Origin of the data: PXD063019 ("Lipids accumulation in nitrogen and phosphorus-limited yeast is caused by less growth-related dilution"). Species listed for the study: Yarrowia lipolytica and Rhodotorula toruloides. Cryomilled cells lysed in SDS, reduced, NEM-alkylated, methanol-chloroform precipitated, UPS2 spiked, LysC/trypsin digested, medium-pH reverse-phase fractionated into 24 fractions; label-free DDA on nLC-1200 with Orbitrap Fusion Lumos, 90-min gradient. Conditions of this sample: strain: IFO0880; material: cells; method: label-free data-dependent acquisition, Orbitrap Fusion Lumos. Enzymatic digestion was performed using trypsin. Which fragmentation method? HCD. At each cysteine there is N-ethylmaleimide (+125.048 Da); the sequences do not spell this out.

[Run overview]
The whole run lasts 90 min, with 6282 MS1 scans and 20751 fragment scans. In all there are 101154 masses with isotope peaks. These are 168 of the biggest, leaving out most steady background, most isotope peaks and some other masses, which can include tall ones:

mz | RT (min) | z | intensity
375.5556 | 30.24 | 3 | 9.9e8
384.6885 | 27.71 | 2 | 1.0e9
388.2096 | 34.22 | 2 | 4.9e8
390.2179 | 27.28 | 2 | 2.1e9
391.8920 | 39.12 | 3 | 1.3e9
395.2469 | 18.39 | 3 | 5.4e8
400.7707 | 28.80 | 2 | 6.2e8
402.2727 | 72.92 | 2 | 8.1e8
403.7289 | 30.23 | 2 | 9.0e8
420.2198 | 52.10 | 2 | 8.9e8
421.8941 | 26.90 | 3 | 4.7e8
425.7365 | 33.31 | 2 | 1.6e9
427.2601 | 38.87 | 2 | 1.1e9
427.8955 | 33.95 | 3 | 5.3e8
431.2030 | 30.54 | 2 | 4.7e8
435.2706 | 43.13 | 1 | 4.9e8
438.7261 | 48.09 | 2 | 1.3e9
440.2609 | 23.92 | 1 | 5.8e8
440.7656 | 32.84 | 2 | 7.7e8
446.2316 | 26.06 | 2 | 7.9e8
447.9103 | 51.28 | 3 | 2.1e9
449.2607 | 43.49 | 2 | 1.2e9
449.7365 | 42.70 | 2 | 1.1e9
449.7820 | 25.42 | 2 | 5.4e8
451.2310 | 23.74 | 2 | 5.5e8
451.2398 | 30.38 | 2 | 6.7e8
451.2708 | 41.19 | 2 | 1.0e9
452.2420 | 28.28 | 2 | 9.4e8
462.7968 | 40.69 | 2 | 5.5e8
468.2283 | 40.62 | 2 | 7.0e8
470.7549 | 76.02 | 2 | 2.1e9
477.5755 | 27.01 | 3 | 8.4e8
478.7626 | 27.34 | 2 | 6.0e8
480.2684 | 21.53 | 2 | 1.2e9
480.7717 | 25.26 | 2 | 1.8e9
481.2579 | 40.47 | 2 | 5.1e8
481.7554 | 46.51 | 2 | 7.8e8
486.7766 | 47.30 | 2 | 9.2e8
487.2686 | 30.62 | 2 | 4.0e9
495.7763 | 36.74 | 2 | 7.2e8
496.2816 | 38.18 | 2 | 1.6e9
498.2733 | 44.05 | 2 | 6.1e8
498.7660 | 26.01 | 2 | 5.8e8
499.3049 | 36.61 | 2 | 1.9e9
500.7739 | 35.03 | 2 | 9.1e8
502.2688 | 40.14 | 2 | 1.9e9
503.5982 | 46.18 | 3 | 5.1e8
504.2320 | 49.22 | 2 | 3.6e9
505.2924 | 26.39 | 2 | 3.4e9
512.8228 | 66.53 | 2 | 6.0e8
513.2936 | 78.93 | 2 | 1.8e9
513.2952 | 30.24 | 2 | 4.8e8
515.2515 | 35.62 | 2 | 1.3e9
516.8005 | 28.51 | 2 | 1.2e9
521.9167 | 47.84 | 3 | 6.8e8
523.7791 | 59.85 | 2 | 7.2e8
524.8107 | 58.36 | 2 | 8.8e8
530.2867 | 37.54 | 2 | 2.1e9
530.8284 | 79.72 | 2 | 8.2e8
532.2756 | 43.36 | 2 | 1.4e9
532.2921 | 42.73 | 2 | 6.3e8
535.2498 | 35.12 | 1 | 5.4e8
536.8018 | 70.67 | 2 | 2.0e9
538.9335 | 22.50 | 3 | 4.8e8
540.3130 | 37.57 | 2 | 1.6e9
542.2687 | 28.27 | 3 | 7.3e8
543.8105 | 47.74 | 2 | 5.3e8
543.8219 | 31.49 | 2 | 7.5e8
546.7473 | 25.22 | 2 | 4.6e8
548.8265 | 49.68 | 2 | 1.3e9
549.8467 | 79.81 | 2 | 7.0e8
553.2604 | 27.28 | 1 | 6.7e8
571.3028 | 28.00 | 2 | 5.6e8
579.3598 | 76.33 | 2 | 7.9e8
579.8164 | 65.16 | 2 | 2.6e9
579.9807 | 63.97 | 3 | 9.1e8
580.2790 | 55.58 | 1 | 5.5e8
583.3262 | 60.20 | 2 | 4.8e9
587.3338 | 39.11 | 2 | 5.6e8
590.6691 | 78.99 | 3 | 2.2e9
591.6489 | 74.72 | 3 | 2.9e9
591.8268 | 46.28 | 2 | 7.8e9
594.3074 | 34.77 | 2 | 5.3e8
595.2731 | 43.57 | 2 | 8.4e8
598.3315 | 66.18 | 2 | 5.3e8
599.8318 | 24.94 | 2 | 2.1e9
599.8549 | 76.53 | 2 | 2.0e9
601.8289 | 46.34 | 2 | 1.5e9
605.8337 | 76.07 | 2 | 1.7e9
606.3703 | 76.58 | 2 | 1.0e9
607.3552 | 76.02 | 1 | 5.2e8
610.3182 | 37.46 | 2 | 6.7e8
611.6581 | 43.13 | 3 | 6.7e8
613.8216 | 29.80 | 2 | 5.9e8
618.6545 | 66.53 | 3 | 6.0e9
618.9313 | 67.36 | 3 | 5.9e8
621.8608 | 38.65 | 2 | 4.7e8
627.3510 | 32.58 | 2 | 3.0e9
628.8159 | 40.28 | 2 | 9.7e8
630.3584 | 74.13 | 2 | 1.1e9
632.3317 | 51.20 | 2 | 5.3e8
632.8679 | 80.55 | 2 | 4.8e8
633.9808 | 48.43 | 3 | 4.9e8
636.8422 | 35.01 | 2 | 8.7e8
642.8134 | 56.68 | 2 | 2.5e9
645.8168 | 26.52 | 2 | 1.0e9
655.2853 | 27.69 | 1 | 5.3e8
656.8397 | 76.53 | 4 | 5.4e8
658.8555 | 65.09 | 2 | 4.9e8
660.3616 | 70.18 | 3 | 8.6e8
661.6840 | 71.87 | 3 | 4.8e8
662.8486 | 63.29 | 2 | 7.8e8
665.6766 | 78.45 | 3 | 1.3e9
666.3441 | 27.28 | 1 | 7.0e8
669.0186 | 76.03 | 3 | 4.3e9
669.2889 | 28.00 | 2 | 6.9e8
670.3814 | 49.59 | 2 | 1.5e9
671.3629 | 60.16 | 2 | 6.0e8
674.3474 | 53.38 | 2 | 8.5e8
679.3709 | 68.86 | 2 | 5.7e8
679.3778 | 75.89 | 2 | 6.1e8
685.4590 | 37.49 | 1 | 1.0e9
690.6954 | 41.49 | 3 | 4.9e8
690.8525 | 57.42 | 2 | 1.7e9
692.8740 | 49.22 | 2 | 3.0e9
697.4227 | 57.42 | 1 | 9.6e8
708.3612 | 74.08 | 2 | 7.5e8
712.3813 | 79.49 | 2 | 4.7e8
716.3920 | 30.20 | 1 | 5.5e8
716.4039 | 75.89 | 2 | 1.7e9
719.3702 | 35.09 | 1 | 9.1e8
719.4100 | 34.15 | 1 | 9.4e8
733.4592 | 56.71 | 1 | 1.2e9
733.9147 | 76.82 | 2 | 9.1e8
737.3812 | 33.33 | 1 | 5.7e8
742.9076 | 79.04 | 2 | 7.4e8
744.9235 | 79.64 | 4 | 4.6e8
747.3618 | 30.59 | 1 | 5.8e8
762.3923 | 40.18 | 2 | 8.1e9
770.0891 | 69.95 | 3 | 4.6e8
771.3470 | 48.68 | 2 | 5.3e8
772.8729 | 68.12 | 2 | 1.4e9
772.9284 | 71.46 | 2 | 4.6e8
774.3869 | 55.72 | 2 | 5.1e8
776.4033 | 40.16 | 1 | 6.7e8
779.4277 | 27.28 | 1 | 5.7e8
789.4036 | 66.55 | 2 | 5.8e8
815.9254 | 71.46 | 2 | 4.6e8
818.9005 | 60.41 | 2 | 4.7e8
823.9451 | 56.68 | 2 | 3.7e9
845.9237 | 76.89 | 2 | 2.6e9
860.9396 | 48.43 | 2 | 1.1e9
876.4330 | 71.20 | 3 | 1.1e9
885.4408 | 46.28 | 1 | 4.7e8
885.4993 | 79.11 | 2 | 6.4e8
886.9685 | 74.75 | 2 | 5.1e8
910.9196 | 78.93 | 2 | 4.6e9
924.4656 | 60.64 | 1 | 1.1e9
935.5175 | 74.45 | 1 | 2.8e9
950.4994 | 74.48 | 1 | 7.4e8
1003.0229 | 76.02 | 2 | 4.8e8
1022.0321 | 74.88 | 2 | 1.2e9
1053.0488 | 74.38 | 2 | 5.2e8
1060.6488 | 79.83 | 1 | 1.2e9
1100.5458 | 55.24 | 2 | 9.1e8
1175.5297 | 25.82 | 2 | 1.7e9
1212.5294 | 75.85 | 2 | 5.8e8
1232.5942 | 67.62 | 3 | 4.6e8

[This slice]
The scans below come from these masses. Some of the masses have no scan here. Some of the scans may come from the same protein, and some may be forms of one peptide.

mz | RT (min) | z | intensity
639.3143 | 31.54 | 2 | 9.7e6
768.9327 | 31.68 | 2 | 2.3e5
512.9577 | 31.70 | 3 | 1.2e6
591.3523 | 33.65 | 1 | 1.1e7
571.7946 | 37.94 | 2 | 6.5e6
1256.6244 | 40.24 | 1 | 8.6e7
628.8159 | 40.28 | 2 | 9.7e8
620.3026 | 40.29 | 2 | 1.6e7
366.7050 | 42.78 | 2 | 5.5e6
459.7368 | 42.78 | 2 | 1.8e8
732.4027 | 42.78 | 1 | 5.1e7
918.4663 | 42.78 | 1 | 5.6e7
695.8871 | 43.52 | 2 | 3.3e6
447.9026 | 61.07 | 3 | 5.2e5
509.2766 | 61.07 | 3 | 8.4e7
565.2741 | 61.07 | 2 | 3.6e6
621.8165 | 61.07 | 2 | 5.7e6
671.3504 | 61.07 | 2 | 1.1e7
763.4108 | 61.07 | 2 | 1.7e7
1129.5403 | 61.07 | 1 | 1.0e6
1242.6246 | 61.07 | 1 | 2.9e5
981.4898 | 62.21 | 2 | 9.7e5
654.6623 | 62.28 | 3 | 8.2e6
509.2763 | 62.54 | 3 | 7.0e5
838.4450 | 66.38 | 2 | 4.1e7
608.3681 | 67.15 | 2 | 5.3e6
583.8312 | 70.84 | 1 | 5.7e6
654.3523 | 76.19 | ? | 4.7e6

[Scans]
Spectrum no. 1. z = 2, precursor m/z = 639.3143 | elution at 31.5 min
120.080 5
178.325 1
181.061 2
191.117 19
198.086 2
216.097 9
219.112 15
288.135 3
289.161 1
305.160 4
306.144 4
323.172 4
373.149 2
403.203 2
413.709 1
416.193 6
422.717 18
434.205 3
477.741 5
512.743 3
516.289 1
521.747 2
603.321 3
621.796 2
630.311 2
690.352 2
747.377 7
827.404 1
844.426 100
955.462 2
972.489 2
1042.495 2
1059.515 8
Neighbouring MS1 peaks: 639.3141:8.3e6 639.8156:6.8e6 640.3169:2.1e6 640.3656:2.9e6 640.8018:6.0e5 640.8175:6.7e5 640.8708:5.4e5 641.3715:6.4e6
Ions assigned: 289.161 y3 +GGR, 403.203 y4 +N, 516.289 y5 +L, 603.321 y6 +S, 690.352 y7 +S, 747.377 y8 +G, 844.426 y9 +P, 422.717 y9^2, 972.489 y10 +Q, 1059.515 y11 +S, 219.112 b2 +AF, 306.144 b3 +S, 434.205 b4 +Q, 827.404 y9-17, 413.709 y9-18^2, 955.462 y10-17, 477.741 y10-18^2, 1042.495 y11-17, 521.747 y11-17^2, 288.135 b3-18, 416.193 b4-18, 191.117 a2, 630.311 prec-18^2, 198.086 int. SQ-18, 216.097 int. SQ, 120.080 F immonium
Shortlist:
* AFSQPGSSLNGGR (99%)

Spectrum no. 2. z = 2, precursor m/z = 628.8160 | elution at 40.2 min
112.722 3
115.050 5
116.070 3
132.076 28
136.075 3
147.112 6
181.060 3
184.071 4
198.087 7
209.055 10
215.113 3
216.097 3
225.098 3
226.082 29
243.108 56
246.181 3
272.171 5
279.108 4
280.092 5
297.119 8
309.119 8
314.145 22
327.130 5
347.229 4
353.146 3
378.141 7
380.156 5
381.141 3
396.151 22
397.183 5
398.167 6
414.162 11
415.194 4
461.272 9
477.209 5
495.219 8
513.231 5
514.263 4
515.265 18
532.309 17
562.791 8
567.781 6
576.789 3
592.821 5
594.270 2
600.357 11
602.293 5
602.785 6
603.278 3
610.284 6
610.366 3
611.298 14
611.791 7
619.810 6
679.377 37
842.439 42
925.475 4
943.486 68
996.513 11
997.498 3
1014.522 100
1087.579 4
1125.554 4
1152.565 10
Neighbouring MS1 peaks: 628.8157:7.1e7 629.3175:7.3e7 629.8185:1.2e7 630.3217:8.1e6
Ions assigned: 147.112 y1 +K, 246.181 y2 +V, 347.229 y3 +T, 461.272 y4 +N, 532.309 y5 +A, 679.377 y6 +F, 842.439 y7 +Y, 943.486 y8 +T, 1014.522 y9 +A, 243.108 b2 +NQ, 314.145 b3 +A, 415.194 b4 +T, 925.475 y8-18, 996.513 y9-18, 997.498 y9-17, 1125.554 y10-17, 562.791 y10-18^2, 225.098 b2-18, 226.082 b2-17, 297.119 b3-17, 397.183 b4-18, 398.167 b4-17, 215.113 a2, 619.810 prec-18^2, 198.087 int. NT-18, 216.097 int. NT, 136.075 Y immonium
Shortlist:
* NQATYFANTVK (99%)

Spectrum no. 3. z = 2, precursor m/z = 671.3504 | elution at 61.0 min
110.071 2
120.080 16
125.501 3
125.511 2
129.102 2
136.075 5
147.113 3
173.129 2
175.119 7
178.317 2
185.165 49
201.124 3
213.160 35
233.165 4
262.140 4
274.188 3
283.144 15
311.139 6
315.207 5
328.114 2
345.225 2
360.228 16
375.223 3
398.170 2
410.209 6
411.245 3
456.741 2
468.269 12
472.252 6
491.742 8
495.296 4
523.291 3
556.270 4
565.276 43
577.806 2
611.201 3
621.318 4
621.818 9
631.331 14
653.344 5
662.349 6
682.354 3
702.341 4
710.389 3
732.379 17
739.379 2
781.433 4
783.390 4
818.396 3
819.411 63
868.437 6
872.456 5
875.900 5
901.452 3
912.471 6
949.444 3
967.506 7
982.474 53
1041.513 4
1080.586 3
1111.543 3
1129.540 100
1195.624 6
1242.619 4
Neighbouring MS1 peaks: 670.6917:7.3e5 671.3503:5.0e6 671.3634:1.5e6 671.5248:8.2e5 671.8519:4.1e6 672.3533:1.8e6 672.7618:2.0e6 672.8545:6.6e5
Ions assigned: 175.119 y1 +R, 274.188 y2 +V, 411.245 y3 +H, 468.269 y4 +G, 631.331 y5 +Y, 732.379 y6 +T, 819.411 y7 +S, 410.209 y7^2, 982.474 y8 +Y, 491.742 y8^2, 1129.540 y9 +F, 565.276 y9^2, 1242.619 y10 +I, 621.818 y10^2, 213.160 b2 +VI, 360.228 b3 +F, 523.291 b4 +Y, 556.270 y9-18^2, 185.165 a2, 495.296 a4, 662.349 prec-18^2, 283.144 int. FY-28, 311.139 int. FY, 398.170 int. FYS, 110.071 H immonium, 120.080 F immonium, 136.075 Y immonium
Shortlist:
* VIFYSTYGHVR (99%)

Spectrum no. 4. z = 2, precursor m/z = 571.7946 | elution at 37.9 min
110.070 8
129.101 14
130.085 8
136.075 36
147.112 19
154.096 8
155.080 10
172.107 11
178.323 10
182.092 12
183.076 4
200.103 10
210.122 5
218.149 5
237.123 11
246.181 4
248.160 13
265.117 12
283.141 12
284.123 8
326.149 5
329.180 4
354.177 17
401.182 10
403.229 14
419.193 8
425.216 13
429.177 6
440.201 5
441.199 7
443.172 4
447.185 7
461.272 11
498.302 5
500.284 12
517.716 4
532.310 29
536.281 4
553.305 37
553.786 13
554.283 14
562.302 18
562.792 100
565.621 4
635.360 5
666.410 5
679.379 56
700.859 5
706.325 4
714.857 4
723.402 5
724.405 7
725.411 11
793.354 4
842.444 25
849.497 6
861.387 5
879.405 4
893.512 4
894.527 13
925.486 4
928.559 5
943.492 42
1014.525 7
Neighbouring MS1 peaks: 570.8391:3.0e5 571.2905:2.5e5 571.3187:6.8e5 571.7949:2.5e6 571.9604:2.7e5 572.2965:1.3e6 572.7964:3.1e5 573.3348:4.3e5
Against scan 2, the neutral mass is about 114.04 Da lighter. Recurring here: scan 2's y1, y2, y4, y5, y6, y7, y8 and y9. Moved by the same mass: scan 2's b3 to 200.103 (b2 here).
Ions assigned: 147.112 y1 +K, 246.181 y2 +V, 461.272 y4 +NT, 532.310 y5 +A, 679.379 y6 +F, 842.444 y7 +Y, 943.492 y8 +T, 1014.525 y9 +A, 200.103 b2 +QA, 129.101 y1-18, 130.085 y1-17, 925.486 y8-18, 182.092 b2-18, 183.076 b2-17, 283.141 b3-18, 284.123 b3-17, 447.185 b4-17, 879.405 b8-18, 172.107 a2, 562.792 prec-18^2, 237.123 int. TY-28, 265.117 int. TY, 136.075 Y immonium
Shortlist:
* QATYFANTVK (99%)

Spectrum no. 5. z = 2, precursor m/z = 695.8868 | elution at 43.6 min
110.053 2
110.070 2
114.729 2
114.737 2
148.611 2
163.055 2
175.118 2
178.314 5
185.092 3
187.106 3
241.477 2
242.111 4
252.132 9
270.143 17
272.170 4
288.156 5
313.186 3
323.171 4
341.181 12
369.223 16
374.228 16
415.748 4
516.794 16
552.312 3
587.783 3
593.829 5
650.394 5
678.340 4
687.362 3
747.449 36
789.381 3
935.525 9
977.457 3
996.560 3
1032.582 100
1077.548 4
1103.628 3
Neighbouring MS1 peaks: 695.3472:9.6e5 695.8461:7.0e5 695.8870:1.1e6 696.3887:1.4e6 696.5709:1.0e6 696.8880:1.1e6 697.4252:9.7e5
Ions assigned: 175.118 y1 +R, 272.170 y2 +P, 369.223 y3 +P, 650.394 y6 +PAL, 747.449 y7 +P, 374.228 y7^2, 935.525 y9 +ST, 1032.582 y10 +P, 516.794 y10^2, 552.312 y11^2 +A, 187.106 b2 +VS, 288.156 b3 +T, 415.748 y8-18^2, 593.829 y12-18^2, 270.143 b3-18, 341.181 b4-18, 185.092 int. PS
Shortlist:
* VSTAPSTPPALPPR (99%)

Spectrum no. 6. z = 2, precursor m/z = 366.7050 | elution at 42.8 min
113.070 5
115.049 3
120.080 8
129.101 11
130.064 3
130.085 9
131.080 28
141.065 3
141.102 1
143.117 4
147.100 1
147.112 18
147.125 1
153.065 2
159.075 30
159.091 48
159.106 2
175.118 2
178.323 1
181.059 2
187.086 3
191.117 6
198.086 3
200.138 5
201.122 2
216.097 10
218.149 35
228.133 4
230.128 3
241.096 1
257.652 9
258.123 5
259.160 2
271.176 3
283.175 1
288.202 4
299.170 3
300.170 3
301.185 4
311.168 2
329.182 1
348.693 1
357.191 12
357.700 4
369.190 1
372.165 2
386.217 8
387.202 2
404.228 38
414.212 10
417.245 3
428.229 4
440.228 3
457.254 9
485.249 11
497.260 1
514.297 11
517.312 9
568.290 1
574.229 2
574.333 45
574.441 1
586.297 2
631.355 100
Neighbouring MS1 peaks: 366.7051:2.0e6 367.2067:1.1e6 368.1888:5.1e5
Ions assigned: 147.112 y1 +K, 218.149 y2 +A, 404.228 y3 +W, 517.312 y4 +L, 259.160 y4^2, 574.333 y5 +G, 631.355 y6 +G, 159.075 b2 +TG, 216.097 b3 +G, 329.182 b4 +L, 586.297 b6 +WA, 129.101 y1-18, 130.085 y1-17, 200.138 y2-18, 201.122 y2-17, 386.217 y3-18, 387.202 y3-17, 141.065 b2-18, 198.086 b3-18, 311.168 b4-18, 568.290 b6-18, 131.080 a2, 301.185 a4, 357.700 prec-18^2, 115.049 int. GG, 228.133 int. GGL, 230.128 int. WA-28, 258.123 int. WA, 300.170 int. LW, 357.191 int. GLW, 414.212 int. GGLW, 428.229 int. GLWA, 159.091 W immonium
Shortlist:
* TGGLWAK (99%)

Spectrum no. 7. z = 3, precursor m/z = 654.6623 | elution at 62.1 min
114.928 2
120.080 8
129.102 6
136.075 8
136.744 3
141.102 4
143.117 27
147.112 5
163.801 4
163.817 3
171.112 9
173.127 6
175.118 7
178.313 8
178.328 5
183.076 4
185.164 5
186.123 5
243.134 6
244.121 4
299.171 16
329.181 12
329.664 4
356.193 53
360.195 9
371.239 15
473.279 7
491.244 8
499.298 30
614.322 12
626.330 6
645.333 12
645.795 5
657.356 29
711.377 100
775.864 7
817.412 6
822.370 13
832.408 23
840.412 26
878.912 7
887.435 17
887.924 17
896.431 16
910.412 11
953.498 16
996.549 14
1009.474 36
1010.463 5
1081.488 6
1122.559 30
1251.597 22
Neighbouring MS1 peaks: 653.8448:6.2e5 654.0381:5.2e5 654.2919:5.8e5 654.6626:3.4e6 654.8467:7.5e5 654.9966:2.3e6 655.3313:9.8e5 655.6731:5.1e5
Ions assigned: 175.118 y1 +R, 371.239 y3 +PV, 186.123 y3^2, 499.298 y4 +Q, 614.322 y5 +D, 711.377 y6 +P, 356.193 y6^2, 840.412 y7 +E, 953.498 y8 +L, 775.864 y13^2, 832.408 y14^2 +I, 896.431 y15^2 +Q, 171.112 b2 +GI, 299.171 b3 +Q, 910.412 b8, 1009.474 b9 +V, 1122.559 b10 +L, 1251.597 b11 +E, 887.435 y15-18^2, 887.924 y15-17^2, 143.117 a2, 243.134 int. LE
Shortlist:
* GIQIMDHDVLEPDQPVR (99%)

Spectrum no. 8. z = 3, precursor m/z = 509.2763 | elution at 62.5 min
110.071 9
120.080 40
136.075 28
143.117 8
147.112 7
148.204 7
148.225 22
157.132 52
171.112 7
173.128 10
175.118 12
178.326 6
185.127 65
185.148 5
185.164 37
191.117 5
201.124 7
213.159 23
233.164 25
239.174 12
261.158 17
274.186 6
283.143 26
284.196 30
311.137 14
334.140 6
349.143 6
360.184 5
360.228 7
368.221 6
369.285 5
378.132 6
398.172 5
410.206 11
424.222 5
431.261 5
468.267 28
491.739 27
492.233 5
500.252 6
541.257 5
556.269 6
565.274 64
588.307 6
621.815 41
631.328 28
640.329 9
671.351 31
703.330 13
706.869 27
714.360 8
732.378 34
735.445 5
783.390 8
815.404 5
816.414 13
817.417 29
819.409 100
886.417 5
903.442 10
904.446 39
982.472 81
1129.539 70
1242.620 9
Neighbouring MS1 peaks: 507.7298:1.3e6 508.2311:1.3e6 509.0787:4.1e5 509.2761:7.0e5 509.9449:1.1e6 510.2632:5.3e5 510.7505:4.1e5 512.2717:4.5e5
Against scan 3, the neutral mass is about 184.12 Da heavier. The peaks in common include that scan's y7, y7^2, y8, y8^2, y9, y9^2, y10 and y10^2.
Ions assigned: 175.118 y1 +R, 274.186 y2 +V, 468.267 y4 +GH, 631.328 y5 +Y, 732.378 y6 +T, 819.409 y7 +S, 410.206 y7^2, 982.472 y8 +Y, 491.739 y8^2, 1129.539 y9 +F, 565.274 y9^2, 1242.620 y10 +I, 621.815 y10^2, 671.351 y11^2 +V, 706.869 y12^2 +A, 185.127 b2 +IA, 284.196 b3 +V, 714.360 y6-18, 556.269 y9-18^2, 157.132 a2, 143.117 int. AV-28, 171.112 int. AV, 185.164 int. VI-28, 213.159 int. VI, 233.164 int. IF-28, 261.158 int. IF, 283.143 int. FY-28, 311.137 int. FY, 360.228 int. VIF, 398.172 int. FYS, 424.222 int. IFY, 431.261 int. AVIF, 110.071 H immonium, 120.080 F immonium, 136.075 Y immonium
Shortlist:
* IAVIFYSTYGHVR (99%)

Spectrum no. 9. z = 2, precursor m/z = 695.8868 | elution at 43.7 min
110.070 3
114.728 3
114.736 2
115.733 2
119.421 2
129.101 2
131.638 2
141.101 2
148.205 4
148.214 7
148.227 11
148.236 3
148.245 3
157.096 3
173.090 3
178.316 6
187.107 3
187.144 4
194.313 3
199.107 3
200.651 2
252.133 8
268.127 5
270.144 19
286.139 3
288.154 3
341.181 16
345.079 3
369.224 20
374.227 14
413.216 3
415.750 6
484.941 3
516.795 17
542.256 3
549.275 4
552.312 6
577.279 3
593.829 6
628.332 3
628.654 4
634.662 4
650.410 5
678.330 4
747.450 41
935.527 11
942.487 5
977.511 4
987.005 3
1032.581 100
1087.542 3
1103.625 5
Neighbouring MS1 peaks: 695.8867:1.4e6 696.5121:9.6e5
The same precursor as scan 5 and at about the same time. Recurring here: that scan's b3, y3, y7, y7^2, y9, y10, y10^2 and y11^2.
Ions assigned: 369.224 y3 +PPR, 747.450 y7, 374.227 y7^2, 935.527 y9 +ST, 1032.581 y10 +P, 516.795 y10^2, 1103.625 y11 +A, 552.312 y11^2, 187.107 b2 +VS, 288.154 b3 +T, 415.750 y8-18^2, 593.829 y12-18^2, 270.144 b3-18, 341.181 b4-18, 173.090 int. TA, 199.107 int. TP, 268.127 int. PST-18, 286.139 int. PST
Shortlist:
* VSTAPSTPPALPPR (99%)

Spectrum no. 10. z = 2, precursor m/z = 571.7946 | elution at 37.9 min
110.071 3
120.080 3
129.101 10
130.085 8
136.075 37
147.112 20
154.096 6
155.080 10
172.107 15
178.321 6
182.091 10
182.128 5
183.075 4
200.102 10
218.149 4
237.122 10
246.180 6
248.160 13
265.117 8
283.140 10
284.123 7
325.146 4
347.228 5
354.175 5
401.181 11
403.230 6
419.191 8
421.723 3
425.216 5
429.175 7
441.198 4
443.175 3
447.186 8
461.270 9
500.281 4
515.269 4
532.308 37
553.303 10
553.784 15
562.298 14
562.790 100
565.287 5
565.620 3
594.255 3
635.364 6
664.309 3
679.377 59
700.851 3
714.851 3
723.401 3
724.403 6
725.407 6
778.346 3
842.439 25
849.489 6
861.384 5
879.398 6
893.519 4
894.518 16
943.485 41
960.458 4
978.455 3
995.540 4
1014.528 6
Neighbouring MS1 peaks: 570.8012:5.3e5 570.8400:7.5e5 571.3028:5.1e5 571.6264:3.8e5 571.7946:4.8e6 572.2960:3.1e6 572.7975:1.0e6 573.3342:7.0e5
Same precursor as scan 4 and at about the same time. Shared peaks include scan 4's y1, y2, y4, y5, y6, y7, y8 and y9.
Ions assigned: 147.112 y1 +K, 246.180 y2 +V, 347.228 y3 +T, 461.270 y4 +N, 532.308 y5 +A, 679.377 y6 +F, 842.439 y7 +Y, 421.723 y7^2, 943.485 y8 +T, 1014.528 y9 +A, 200.102 b2 +QA, 129.101 y1-18, 130.085 y1-17, 182.091 b2-18, 183.075 b2-17, 283.140 b3-18, 284.123 b3-17, 447.186 b4-17, 594.255 b5-17, 664.309 b6-18, 778.346 b7-18, 879.398 b8-18, 172.107 a2, 562.790 prec-18^2, 237.122 int. TY-28, 265.117 int. TY, 120.080 F immonium, 136.075 Y immonium
Shortlist:
* QATYFANTVK (99%)

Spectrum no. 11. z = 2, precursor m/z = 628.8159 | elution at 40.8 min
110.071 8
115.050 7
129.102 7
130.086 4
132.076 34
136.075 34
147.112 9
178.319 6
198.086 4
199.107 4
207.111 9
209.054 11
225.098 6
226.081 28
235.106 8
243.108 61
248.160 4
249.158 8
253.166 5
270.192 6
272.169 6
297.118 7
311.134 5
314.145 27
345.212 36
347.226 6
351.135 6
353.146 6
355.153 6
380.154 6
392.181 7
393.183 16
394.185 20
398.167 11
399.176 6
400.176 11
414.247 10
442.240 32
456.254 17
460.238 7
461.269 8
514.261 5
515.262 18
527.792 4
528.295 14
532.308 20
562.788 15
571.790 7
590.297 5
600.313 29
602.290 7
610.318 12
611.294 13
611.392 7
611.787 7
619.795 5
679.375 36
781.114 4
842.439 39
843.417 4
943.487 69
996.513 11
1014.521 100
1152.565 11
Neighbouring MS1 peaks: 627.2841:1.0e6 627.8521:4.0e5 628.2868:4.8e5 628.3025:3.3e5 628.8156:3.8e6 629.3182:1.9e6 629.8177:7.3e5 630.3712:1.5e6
Same precursor as scan 2. The peaks in common include that scan's y1, y3, y4, y5, y6, y7, y8 and y9.
Ions assigned: 147.112 y1 +K, 347.226 y3 +TV, 461.269 y4 +N, 532.308 y5 +A, 679.375 y6 +F, 842.439 y7 +Y, 943.487 y8 +T, 1014.521 y9 +A, 571.790 y10^2 +Q, 243.108 b2 +NQ, 314.145 b3 +A, 129.102 y1-18, 130.086 y1-17, 996.513 y9-18, 562.788 y10-18^2, 225.098 b2-18, 226.081 b2-17, 297.118 b3-17, 398.167 b4-17, 136.075 Y immonium
Shortlist:
* NQATYFANTVK (99%)

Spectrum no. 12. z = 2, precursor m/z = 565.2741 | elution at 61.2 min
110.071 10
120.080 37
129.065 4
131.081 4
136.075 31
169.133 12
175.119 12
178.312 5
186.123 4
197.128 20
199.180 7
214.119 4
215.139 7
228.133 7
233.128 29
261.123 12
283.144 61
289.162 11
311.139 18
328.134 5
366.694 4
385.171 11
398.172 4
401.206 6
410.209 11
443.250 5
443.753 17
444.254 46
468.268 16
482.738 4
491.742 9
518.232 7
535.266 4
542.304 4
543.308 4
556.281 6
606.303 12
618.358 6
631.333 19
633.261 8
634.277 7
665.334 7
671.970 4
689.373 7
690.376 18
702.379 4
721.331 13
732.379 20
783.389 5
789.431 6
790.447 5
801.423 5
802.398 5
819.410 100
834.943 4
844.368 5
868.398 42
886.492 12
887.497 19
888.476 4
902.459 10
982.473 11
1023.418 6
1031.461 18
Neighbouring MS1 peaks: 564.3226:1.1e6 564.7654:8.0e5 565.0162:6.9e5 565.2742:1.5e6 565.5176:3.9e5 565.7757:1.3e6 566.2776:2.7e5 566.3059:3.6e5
Compared with scan 3, the neutral mass is about 212.15 Da lighter. The two peak together, so the shorter may have broken off the longer in the ion source. The peaks in common include that scan's y1, y4, y5, y6, y7, y7^2, y8 and y8^2. Shifted by that mass: that scan's b4 to 311.139 (b2 here).
Ions assigned: 175.119 y1 +R, 468.268 y4 +GHV, 631.333 y5 +Y, 732.379 y6 +T, 366.694 y6^2, 819.410 y7 +S, 410.209 y7^2, 982.473 y8 +Y, 491.742 y8^2, 311.139 b2 +FY, 398.172 b3 +S, 401.206 y7-18^2, 482.738 y8-18^2, 283.144 a2, 110.071 H immonium, 120.080 F immonium, 136.075 Y immonium
Shortlist:
* FYSTYGHVR (99%)

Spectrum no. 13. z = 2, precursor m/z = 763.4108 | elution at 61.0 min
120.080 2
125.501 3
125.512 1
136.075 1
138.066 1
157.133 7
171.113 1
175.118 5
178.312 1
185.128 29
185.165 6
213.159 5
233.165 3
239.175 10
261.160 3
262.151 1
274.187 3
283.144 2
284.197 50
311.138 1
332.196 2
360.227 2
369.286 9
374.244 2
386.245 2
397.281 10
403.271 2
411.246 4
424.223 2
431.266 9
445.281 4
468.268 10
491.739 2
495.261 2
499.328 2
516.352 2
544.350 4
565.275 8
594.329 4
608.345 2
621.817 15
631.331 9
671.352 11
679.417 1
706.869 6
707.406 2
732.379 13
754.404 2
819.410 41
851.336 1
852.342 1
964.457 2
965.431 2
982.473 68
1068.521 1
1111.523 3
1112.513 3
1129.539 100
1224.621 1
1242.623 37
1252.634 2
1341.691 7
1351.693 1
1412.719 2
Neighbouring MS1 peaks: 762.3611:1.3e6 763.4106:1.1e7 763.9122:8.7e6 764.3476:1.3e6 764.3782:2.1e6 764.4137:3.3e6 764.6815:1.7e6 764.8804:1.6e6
Same neutral mass as scan 8, in a different charge state. The peaks in common include scan 8's y8, y8^2, y9, y9^2, y10, y10^2, y11^2 and y12^2.
Ions assigned: 175.118 y1 +R, 274.187 y2 +V, 411.246 y3 +H, 468.268 y4 +G, 631.331 y5 +Y, 732.379 y6 +T, 819.410 y7 +S, 982.473 y8 +Y, 491.739 y8^2, 1129.539 y9 +F, 565.275 y9^2, 1242.623 y10 +I, 621.817 y10^2, 1341.691 y11 +V, 671.352 y11^2, 1412.719 y12 +A, 706.869 y12^2, 185.128 b2 +IA, 284.197 b3 +V, 397.281 b4 +I, 544.350 b5 +F, 707.406 b6 +Y, 1252.634 b11, 1351.693 b12 +V, 964.457 y8-18, 1111.523 y9-18, 1112.513 y9-17, 1224.621 y10-18, 157.133 a2, 369.286 a4, 516.352 a5, 679.417 a6, 754.404 prec-18^2, 171.113 int. AV, 185.165 int. VI-28, 213.159 int. VI, 233.165 int. IF-28, 261.160 int. IF, 283.144 int. FY-28, 311.138 int. FY, 360.227 int. VIF, 424.223 int. IFY, 431.266 int. AVIF, 120.080 F immonium, 136.075 Y immonium
Shortlist:
* IAVIFYSTYGHVR (99%)

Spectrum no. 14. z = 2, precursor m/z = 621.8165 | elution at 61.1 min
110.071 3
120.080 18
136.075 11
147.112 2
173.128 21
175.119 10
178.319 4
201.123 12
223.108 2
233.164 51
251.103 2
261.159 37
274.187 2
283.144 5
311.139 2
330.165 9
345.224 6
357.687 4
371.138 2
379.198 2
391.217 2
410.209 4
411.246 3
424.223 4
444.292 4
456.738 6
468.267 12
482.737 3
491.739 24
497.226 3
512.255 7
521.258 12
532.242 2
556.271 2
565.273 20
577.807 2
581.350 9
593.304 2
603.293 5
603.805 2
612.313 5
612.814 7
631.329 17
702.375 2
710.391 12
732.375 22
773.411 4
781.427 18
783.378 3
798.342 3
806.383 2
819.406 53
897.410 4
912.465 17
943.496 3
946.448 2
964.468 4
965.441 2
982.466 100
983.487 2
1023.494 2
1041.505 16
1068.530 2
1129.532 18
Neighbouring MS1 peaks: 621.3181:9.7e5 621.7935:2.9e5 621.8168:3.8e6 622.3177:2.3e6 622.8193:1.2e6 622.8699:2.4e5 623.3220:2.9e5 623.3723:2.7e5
Relative to scan 3, the neutral mass is about 99.07 Da lighter. The two peak together, so the shorter may have broken off the longer in the ion source. Recurring here: scan 3's y5, y6, y7, y7^2, y8, y8^2, y9 and y9^2. Shifted by that mass: scan 3's b3 to 261.159 (b2 here), b4 to 424.223 (b3 here).
Ions assigned: 175.119 y1 +R, 274.187 y2 +V, 411.246 y3 +H, 468.267 y4 +G, 631.329 y5 +Y, 732.375 y6 +T, 819.406 y7 +S, 410.209 y7^2, 982.466 y8 +Y, 491.739 y8^2, 1129.532 y9 +F, 565.273 y9^2, 261.159 b2 +IF, 424.223 b3 +Y, 357.687 y6-18^2, 964.468 y8-18, 965.441 y8-17, 482.737 y8-18^2, 556.271 y9-18^2, 233.164 a2, 612.814 prec-18^2, 223.108 int. YS-28, 251.103 int. YS, 283.144 int. FY-28, 311.139 int. FY, 110.071 H immonium, 120.080 F immonium, 136.075 Y immonium
Shortlist:
* IFYSTYGHVR (99%)

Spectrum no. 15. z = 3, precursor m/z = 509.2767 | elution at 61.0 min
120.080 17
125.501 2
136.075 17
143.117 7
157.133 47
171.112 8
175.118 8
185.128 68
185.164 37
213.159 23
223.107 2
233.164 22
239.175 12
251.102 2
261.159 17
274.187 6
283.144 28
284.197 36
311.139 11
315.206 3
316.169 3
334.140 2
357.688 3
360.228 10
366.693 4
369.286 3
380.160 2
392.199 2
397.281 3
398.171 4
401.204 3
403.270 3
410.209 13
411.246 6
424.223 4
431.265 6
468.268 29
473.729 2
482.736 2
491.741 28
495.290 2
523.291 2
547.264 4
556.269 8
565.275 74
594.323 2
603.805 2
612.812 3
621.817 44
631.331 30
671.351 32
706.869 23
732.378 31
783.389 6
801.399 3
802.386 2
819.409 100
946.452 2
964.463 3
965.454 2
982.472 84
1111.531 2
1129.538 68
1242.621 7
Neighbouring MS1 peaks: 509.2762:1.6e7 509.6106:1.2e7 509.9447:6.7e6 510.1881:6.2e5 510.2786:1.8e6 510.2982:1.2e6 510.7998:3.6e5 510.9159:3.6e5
Same precursor as scan 8, but 2 min earlier. Recurring here: scan 8's y8, y8^2, y9, y9^2, y10, y10^2, y11^2 and y12^2.
Ions assigned: 175.118 y1 +R, 274.187 y2 +V, 411.246 y3 +H, 468.268 y4 +G, 631.331 y5 +Y, 316.169 y5^2, 732.378 y6 +T, 366.693 y6^2, 819.409 y7 +S, 410.209 y7^2, 982.472 y8 +Y, 491.741 y8^2, 1129.538 y9 +F, 565.275 y9^2, 1242.621 y10 +I, 621.817 y10^2, 671.351 y11^2 +V, 706.869 y12^2 +A, 185.128 b2 +IA, 284.197 b3 +V, 397.281 b4 +I, 357.688 y6-18^2, 801.399 y7-18, 802.386 y7-17, 401.204 y7-18^2, 964.463 y8-18, 965.454 y8-17, 482.736 y8-18^2, 1111.531 y9-18, 556.269 y9-18^2, 612.812 y10-18^2, 157.133 a2, 369.286 a4, 143.117 int. AV-28, 171.112 int. AV, 185.164 int. VI-28, 213.159 int. VI, 223.107 int. YS-28, 233.164 int. IF-28, 251.102 int. YS, 261.159 int. IF, 283.144 int. FY-28, 311.139 int. FY, 360.228 int. VIF, 380.160 int. FYS-18, 398.171 int. FYS, 424.223 int. IFY, 431.265 int. AVIF, 523.291 int. VIFY, 120.080 F immonium, 136.075 Y immonium
Shortlist:
* IAVIFYSTYGHVR (99%)

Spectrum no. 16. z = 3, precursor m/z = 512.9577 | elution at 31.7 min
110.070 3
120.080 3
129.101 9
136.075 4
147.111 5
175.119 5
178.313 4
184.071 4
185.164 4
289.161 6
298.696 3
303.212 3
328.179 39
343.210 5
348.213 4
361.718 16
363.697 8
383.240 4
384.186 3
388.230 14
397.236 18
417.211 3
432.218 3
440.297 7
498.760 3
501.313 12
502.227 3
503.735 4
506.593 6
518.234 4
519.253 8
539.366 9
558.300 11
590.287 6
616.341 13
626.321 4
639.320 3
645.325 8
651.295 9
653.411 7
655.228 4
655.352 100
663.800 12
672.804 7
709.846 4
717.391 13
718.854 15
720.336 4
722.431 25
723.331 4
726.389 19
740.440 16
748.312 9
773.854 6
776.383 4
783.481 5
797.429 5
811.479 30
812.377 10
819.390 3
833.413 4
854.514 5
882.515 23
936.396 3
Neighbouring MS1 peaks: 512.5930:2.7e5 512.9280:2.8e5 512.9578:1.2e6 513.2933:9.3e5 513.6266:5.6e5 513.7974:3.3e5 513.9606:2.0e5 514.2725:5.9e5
Ions assigned: 175.119 y1 +R, 343.210 y3 +PA, 558.300 y5 +SQ, 655.352 y6 +P, 328.179 y6^2, 726.389 y7 +A, 363.697 y7^2, 797.429 y8 +A, 440.297 b4, 539.366 b5 +V, 298.696 b6^2 +G, 653.411 b7 +G, 740.440 b8 +S, 811.479 b9 +A, 882.515 b10 +A, 722.431 b8-18, 361.718 b8-18^2, 397.236 b9-18^2, 783.481 a9, 854.514 a10, 384.186 int. APSQ
Shortlist:
* RLAVVGGSAAPSQPAR (99%)

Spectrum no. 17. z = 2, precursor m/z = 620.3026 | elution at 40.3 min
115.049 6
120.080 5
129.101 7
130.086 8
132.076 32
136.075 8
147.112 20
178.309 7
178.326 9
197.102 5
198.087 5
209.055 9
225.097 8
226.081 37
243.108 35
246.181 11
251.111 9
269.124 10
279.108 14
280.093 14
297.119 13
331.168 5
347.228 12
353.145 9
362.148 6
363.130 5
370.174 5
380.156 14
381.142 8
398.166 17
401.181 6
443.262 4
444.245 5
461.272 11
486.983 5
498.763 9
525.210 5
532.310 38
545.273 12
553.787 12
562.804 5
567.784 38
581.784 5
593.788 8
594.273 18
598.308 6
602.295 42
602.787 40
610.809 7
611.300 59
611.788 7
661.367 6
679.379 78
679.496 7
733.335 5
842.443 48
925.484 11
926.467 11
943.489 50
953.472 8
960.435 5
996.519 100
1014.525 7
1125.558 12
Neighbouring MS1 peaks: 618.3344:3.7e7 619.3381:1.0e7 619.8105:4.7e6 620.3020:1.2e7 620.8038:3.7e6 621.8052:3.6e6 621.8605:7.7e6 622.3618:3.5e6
Against scan 11, the neutral mass is about 17.03 Da lighter. Recurring here: that scan's y1, y3, y4, y5, y6, y7, y8 and y9. Moved by the same mass: scan 11's b2 to 226.081, b3 to 297.119.
Ions assigned: 147.112 y1 +K, 246.181 y2 +V, 347.228 y3 +T, 461.272 y4 +N, 532.310 y5 +A, 679.379 y6 +F, 842.443 y7 +Y, 943.489 y8 +T, 1014.525 y9 +A, 226.081 b2 +N[Ammonia-loss]Q, 297.119 b3 +A, 398.166 b4 +T, 129.101 y1-18, 130.086 y1-17, 443.262 y4-18, 444.245 y4-17, 661.367 y6-18, 925.484 y8-18, 926.467 y8-17, 996.519 y9-18, 498.763 y9-18^2, 1125.558 y10-17, 209.055 b2-17, 279.108 b3-18, 280.093 b3-17, 380.156 b4-18, 381.142 b4-17, 198.087 a2, 269.124 a3, 370.174 a4, 611.300 prec-18^2, 611.788 prec-17^2, 120.080 F immonium, 136.075 Y immonium
Shortlist:
* N[Ammonia-loss]QATYFANTVK (55%)
* NQ[Ammonia-loss]ATYFANTVK (20%)

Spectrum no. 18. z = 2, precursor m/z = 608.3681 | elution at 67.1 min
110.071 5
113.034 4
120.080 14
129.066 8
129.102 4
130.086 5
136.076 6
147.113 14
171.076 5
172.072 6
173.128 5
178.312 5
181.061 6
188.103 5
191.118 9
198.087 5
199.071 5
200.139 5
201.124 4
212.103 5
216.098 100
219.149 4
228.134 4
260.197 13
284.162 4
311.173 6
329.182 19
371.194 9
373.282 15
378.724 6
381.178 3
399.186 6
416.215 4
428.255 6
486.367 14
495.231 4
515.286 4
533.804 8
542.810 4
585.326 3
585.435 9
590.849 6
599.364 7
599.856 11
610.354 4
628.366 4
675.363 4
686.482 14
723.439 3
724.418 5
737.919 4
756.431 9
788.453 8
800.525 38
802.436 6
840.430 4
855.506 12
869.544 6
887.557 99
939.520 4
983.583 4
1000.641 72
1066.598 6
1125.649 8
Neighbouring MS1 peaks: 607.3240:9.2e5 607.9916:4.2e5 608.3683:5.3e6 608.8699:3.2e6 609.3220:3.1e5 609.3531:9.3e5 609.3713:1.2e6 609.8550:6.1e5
Ions assigned: 147.113 y1 +K, 260.197 y2 +L, 373.282 y3 +L, 486.367 y4 +L, 585.435 y5 +V, 686.482 y6 +T, 800.525 y7 +N, 887.557 y8 +S, 1000.641 y9 +L, 216.098 b2 +TN, 329.182 b3 +L, 416.215 b4 +S, 129.102 y1-18, 130.086 y1-17, 869.544 y8-18, 198.087 b2-18, 199.071 b2-17, 311.173 b3-18, 399.186 b4-17, 939.520 b9-17, 188.103 a2, 599.364 prec-18^2, 599.856 prec-17^2, 173.128 int. LS-28, 200.139 int. NL-28, 201.124 int. LS, 228.134 int. NL
Shortlist:
* TNLSNTVLLLK (99%)

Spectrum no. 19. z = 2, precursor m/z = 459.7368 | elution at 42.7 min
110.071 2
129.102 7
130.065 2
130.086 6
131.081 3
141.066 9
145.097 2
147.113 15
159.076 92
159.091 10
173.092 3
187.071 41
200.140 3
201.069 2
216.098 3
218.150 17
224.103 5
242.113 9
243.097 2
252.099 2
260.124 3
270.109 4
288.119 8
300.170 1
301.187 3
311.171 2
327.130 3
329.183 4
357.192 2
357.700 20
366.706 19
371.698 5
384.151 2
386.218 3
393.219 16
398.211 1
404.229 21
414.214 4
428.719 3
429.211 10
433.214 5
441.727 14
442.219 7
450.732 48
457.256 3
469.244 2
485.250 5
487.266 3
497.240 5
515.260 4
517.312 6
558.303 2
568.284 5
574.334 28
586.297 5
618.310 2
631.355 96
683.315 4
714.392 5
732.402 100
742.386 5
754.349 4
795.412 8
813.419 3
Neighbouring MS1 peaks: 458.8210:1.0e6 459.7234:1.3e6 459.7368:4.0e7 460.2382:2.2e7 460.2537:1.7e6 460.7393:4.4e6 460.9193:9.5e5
Relative to scan 6, this peptide measures about 186.06 Da heavier. Recurring here: scan 6's y1, y2, y3, y4, y5 and y6.
Ions assigned: 147.113 y1 +K, 218.150 y2 +A, 404.229 y3 +W, 517.312 y4 +L, 574.334 y5 +G, 631.355 y6 +G, 732.402 y7 +T, 366.706 y7^2, 187.071 b2 +DA, 288.119 b3 +T, 129.102 y1-18, 130.086 y1-17, 200.140 y2-18, 386.218 y3-18, 714.392 y7-18, 357.700 y7-18^2, 393.219 y8-18^2, 270.109 b3-18, 327.130 b4-18, 384.151 b5-18, 497.240 b6-18, 683.315 b7-18, 754.349 b8-18, 159.076 a2, 260.124 a3, 450.732 prec-18^2, 145.097 int. AT-28, 173.092 int. AT, 216.098 int. TGG, 300.170 int. LW, 329.183 int. TGGL, 357.192 int. GLW, 414.214 int. GGLW, 159.091 W immonium
Shortlist:
* DATGGLWAK (99%)

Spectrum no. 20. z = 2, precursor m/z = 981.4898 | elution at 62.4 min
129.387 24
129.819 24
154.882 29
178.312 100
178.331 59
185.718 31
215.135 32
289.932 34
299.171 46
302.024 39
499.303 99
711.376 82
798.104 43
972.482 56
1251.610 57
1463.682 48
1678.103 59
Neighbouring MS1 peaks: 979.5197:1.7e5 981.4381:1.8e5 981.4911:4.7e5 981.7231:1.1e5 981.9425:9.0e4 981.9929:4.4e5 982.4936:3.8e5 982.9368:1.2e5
Same neutral mass as scan 7, at another charge and at about the same time. Recurring here: that scan's b3, b11, y4 and y6.
Ions assigned: 499.303 y4, 711.376 y6 +PD, 299.171 b3 +GIQ, 1251.610 b11, 1463.682 b13 +PD, 972.482 prec-18^2
Shortlist:
* GIQIMDHDVLEPDQPVR (60%)

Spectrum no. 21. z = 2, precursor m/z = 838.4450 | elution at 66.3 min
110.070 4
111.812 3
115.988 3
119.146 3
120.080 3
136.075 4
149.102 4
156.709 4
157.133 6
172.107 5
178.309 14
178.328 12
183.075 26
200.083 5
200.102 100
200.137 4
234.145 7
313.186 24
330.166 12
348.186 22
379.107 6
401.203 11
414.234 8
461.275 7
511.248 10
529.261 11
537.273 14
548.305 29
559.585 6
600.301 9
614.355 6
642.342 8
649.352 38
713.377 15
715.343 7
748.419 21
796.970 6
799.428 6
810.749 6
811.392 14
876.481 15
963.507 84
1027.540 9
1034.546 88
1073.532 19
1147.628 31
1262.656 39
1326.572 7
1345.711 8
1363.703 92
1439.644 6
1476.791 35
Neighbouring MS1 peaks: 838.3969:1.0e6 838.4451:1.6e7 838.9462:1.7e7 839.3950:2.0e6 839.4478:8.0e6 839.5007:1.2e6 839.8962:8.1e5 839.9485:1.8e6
Ions assigned: 234.145 y2 +SK, 348.186 y3 +N, 461.275 y4 +L, 548.305 y5 +S, 649.352 y6 +T, 748.419 y7 +V, 876.481 y8 +Q, 963.507 y9 +S, 1034.546 y10 +A, 1147.628 y11 +L, 1262.656 y12 +D, 1363.703 y13 +T, 1476.791 y14 +I, 200.102 b2 +AQ, 313.186 b3 +I, 414.234 b4 +T, 529.261 b5 +D, 642.342 b6 +L, 713.377 b7 +A, 1027.540 b10 +SQV, 183.075 b2-17, 511.248 b5-18, 172.107 a2, 330.166 int. ITD, 401.203 int. TDLA
Shortlist:
* AQITDLASQVTSLNSK (99%)

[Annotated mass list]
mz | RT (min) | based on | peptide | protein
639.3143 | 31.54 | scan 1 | AFSQPGSSLNGGR | Pre-mRNA-splicing factor ATP-dependent RNA helicase PRP16 (A0A0K3CHJ6)
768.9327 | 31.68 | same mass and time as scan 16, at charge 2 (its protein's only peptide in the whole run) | RLAVVGGSAAPSQPAR | WW domain-containing protein (A0A2T0AE31) (rests on one peptide)
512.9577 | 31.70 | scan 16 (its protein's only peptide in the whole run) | RLAVVGGSAAPSQPAR | WW domain-containing protein (A0A2T0AE31) (rests on one peptide)
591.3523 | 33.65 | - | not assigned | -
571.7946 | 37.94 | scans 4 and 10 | QATYFANTVK | GDP/GTP exchange factor Sec2p (A0A511KJ09)
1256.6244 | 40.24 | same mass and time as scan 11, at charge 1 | NQATYFANTVK | GDP/GTP exchange factor Sec2p (A0A511KJ09)
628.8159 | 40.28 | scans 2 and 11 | NQATYFANTVK | GDP/GTP exchange factor Sec2p (A0A511KJ09)
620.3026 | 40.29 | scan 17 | N[Ammonia-loss]QATYFANTVK (uncertain) | GDP/GTP exchange factor Sec2p (A0A511KJ09), if the peptide is right
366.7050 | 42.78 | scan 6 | TGGLWAK | GDP/GTP exchange factor Sec2p (A0A511KJ09)
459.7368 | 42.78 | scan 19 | DATGGLWAK | GDP/GTP exchange factor Sec2p (A0A511KJ09)
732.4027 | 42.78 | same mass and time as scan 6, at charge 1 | TGGLWAK | GDP/GTP exchange factor Sec2p (A0A511KJ09)
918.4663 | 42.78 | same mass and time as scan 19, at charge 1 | DATGGLWAK | GDP/GTP exchange factor Sec2p (A0A511KJ09)
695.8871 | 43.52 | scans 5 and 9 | VSTAPSTPPALPPR | GDP/GTP exchange factor Sec2p (A0A511KJ09)
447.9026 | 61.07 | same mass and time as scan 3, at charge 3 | VIFYSTYGHVR | GDP/GTP exchange factor Sec2p (A0A511KJ09)
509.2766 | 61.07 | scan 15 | IAVIFYSTYGHVR | GDP/GTP exchange factor Sec2p (A0A511KJ09)
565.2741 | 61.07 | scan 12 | FYSTYGHVR | GDP/GTP exchange factor Sec2p (A0A511KJ09)
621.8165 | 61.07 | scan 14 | IFYSTYGHVR | GDP/GTP exchange factor Sec2p (A0A511KJ09)
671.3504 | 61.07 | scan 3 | VIFYSTYGHVR | GDP/GTP exchange factor Sec2p (A0A511KJ09)
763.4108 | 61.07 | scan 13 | IAVIFYSTYGHVR | GDP/GTP exchange factor Sec2p (A0A511KJ09)
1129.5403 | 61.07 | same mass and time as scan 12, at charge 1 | FYSTYGHVR | GDP/GTP exchange factor Sec2p (A0A511KJ09)
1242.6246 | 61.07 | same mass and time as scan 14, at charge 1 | IFYSTYGHVR | GDP/GTP exchange factor Sec2p (A0A511KJ09)
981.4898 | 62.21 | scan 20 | GIQIMDHDVLEPDQPVR (uncertain) | Pre-mRNA-splicing factor ATP-dependent RNA helicase PRP16 (A0A0K3CHJ6), if the peptide is right
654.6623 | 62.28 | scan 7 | GIQIMDHDVLEPDQPVR | Pre-mRNA-splicing factor ATP-dependent RNA helicase PRP16 (A0A0K3CHJ6)
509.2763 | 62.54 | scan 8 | IAVIFYSTYGHVR | GDP/GTP exchange factor Sec2p (A0A511KJ09)
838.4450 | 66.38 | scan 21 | AQITDLASQVTSLNSK | GDP/GTP exchange factor Sec2p (A0A511KJ09)
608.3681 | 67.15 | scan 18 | TNLSNTVLLLK | Pre-mRNA-splicing factor ATP-dependent RNA helicase PRP16 (A0A0K3CHJ6)
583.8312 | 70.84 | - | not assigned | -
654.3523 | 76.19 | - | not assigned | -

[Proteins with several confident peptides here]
- Scans 1, 7 and 18: 3 peptides of Pre-mRNA-splicing factor ATP-dependent RNA helicase PRP16 (FGENESH: predicted gene_8.129, A0A0K3CHJ6). These scans cover residues 81-110 and 970-980 of its 1303 residues. Scan 20 may belong here too.
- Scans 2, 3, 4, 5, 6, 8, 9, 10, 11, 12, 13, 14, 15, 19 and 21: 10 peptides of GDP/GTP exchange factor Sec2p (Rt10032_c09g3883, A0A511KJ09). These scans cover residues 113-128, 774-787, 850-862, 938-946 and 1031-1041 of its 1189 residues. Scan 17 may belong here too.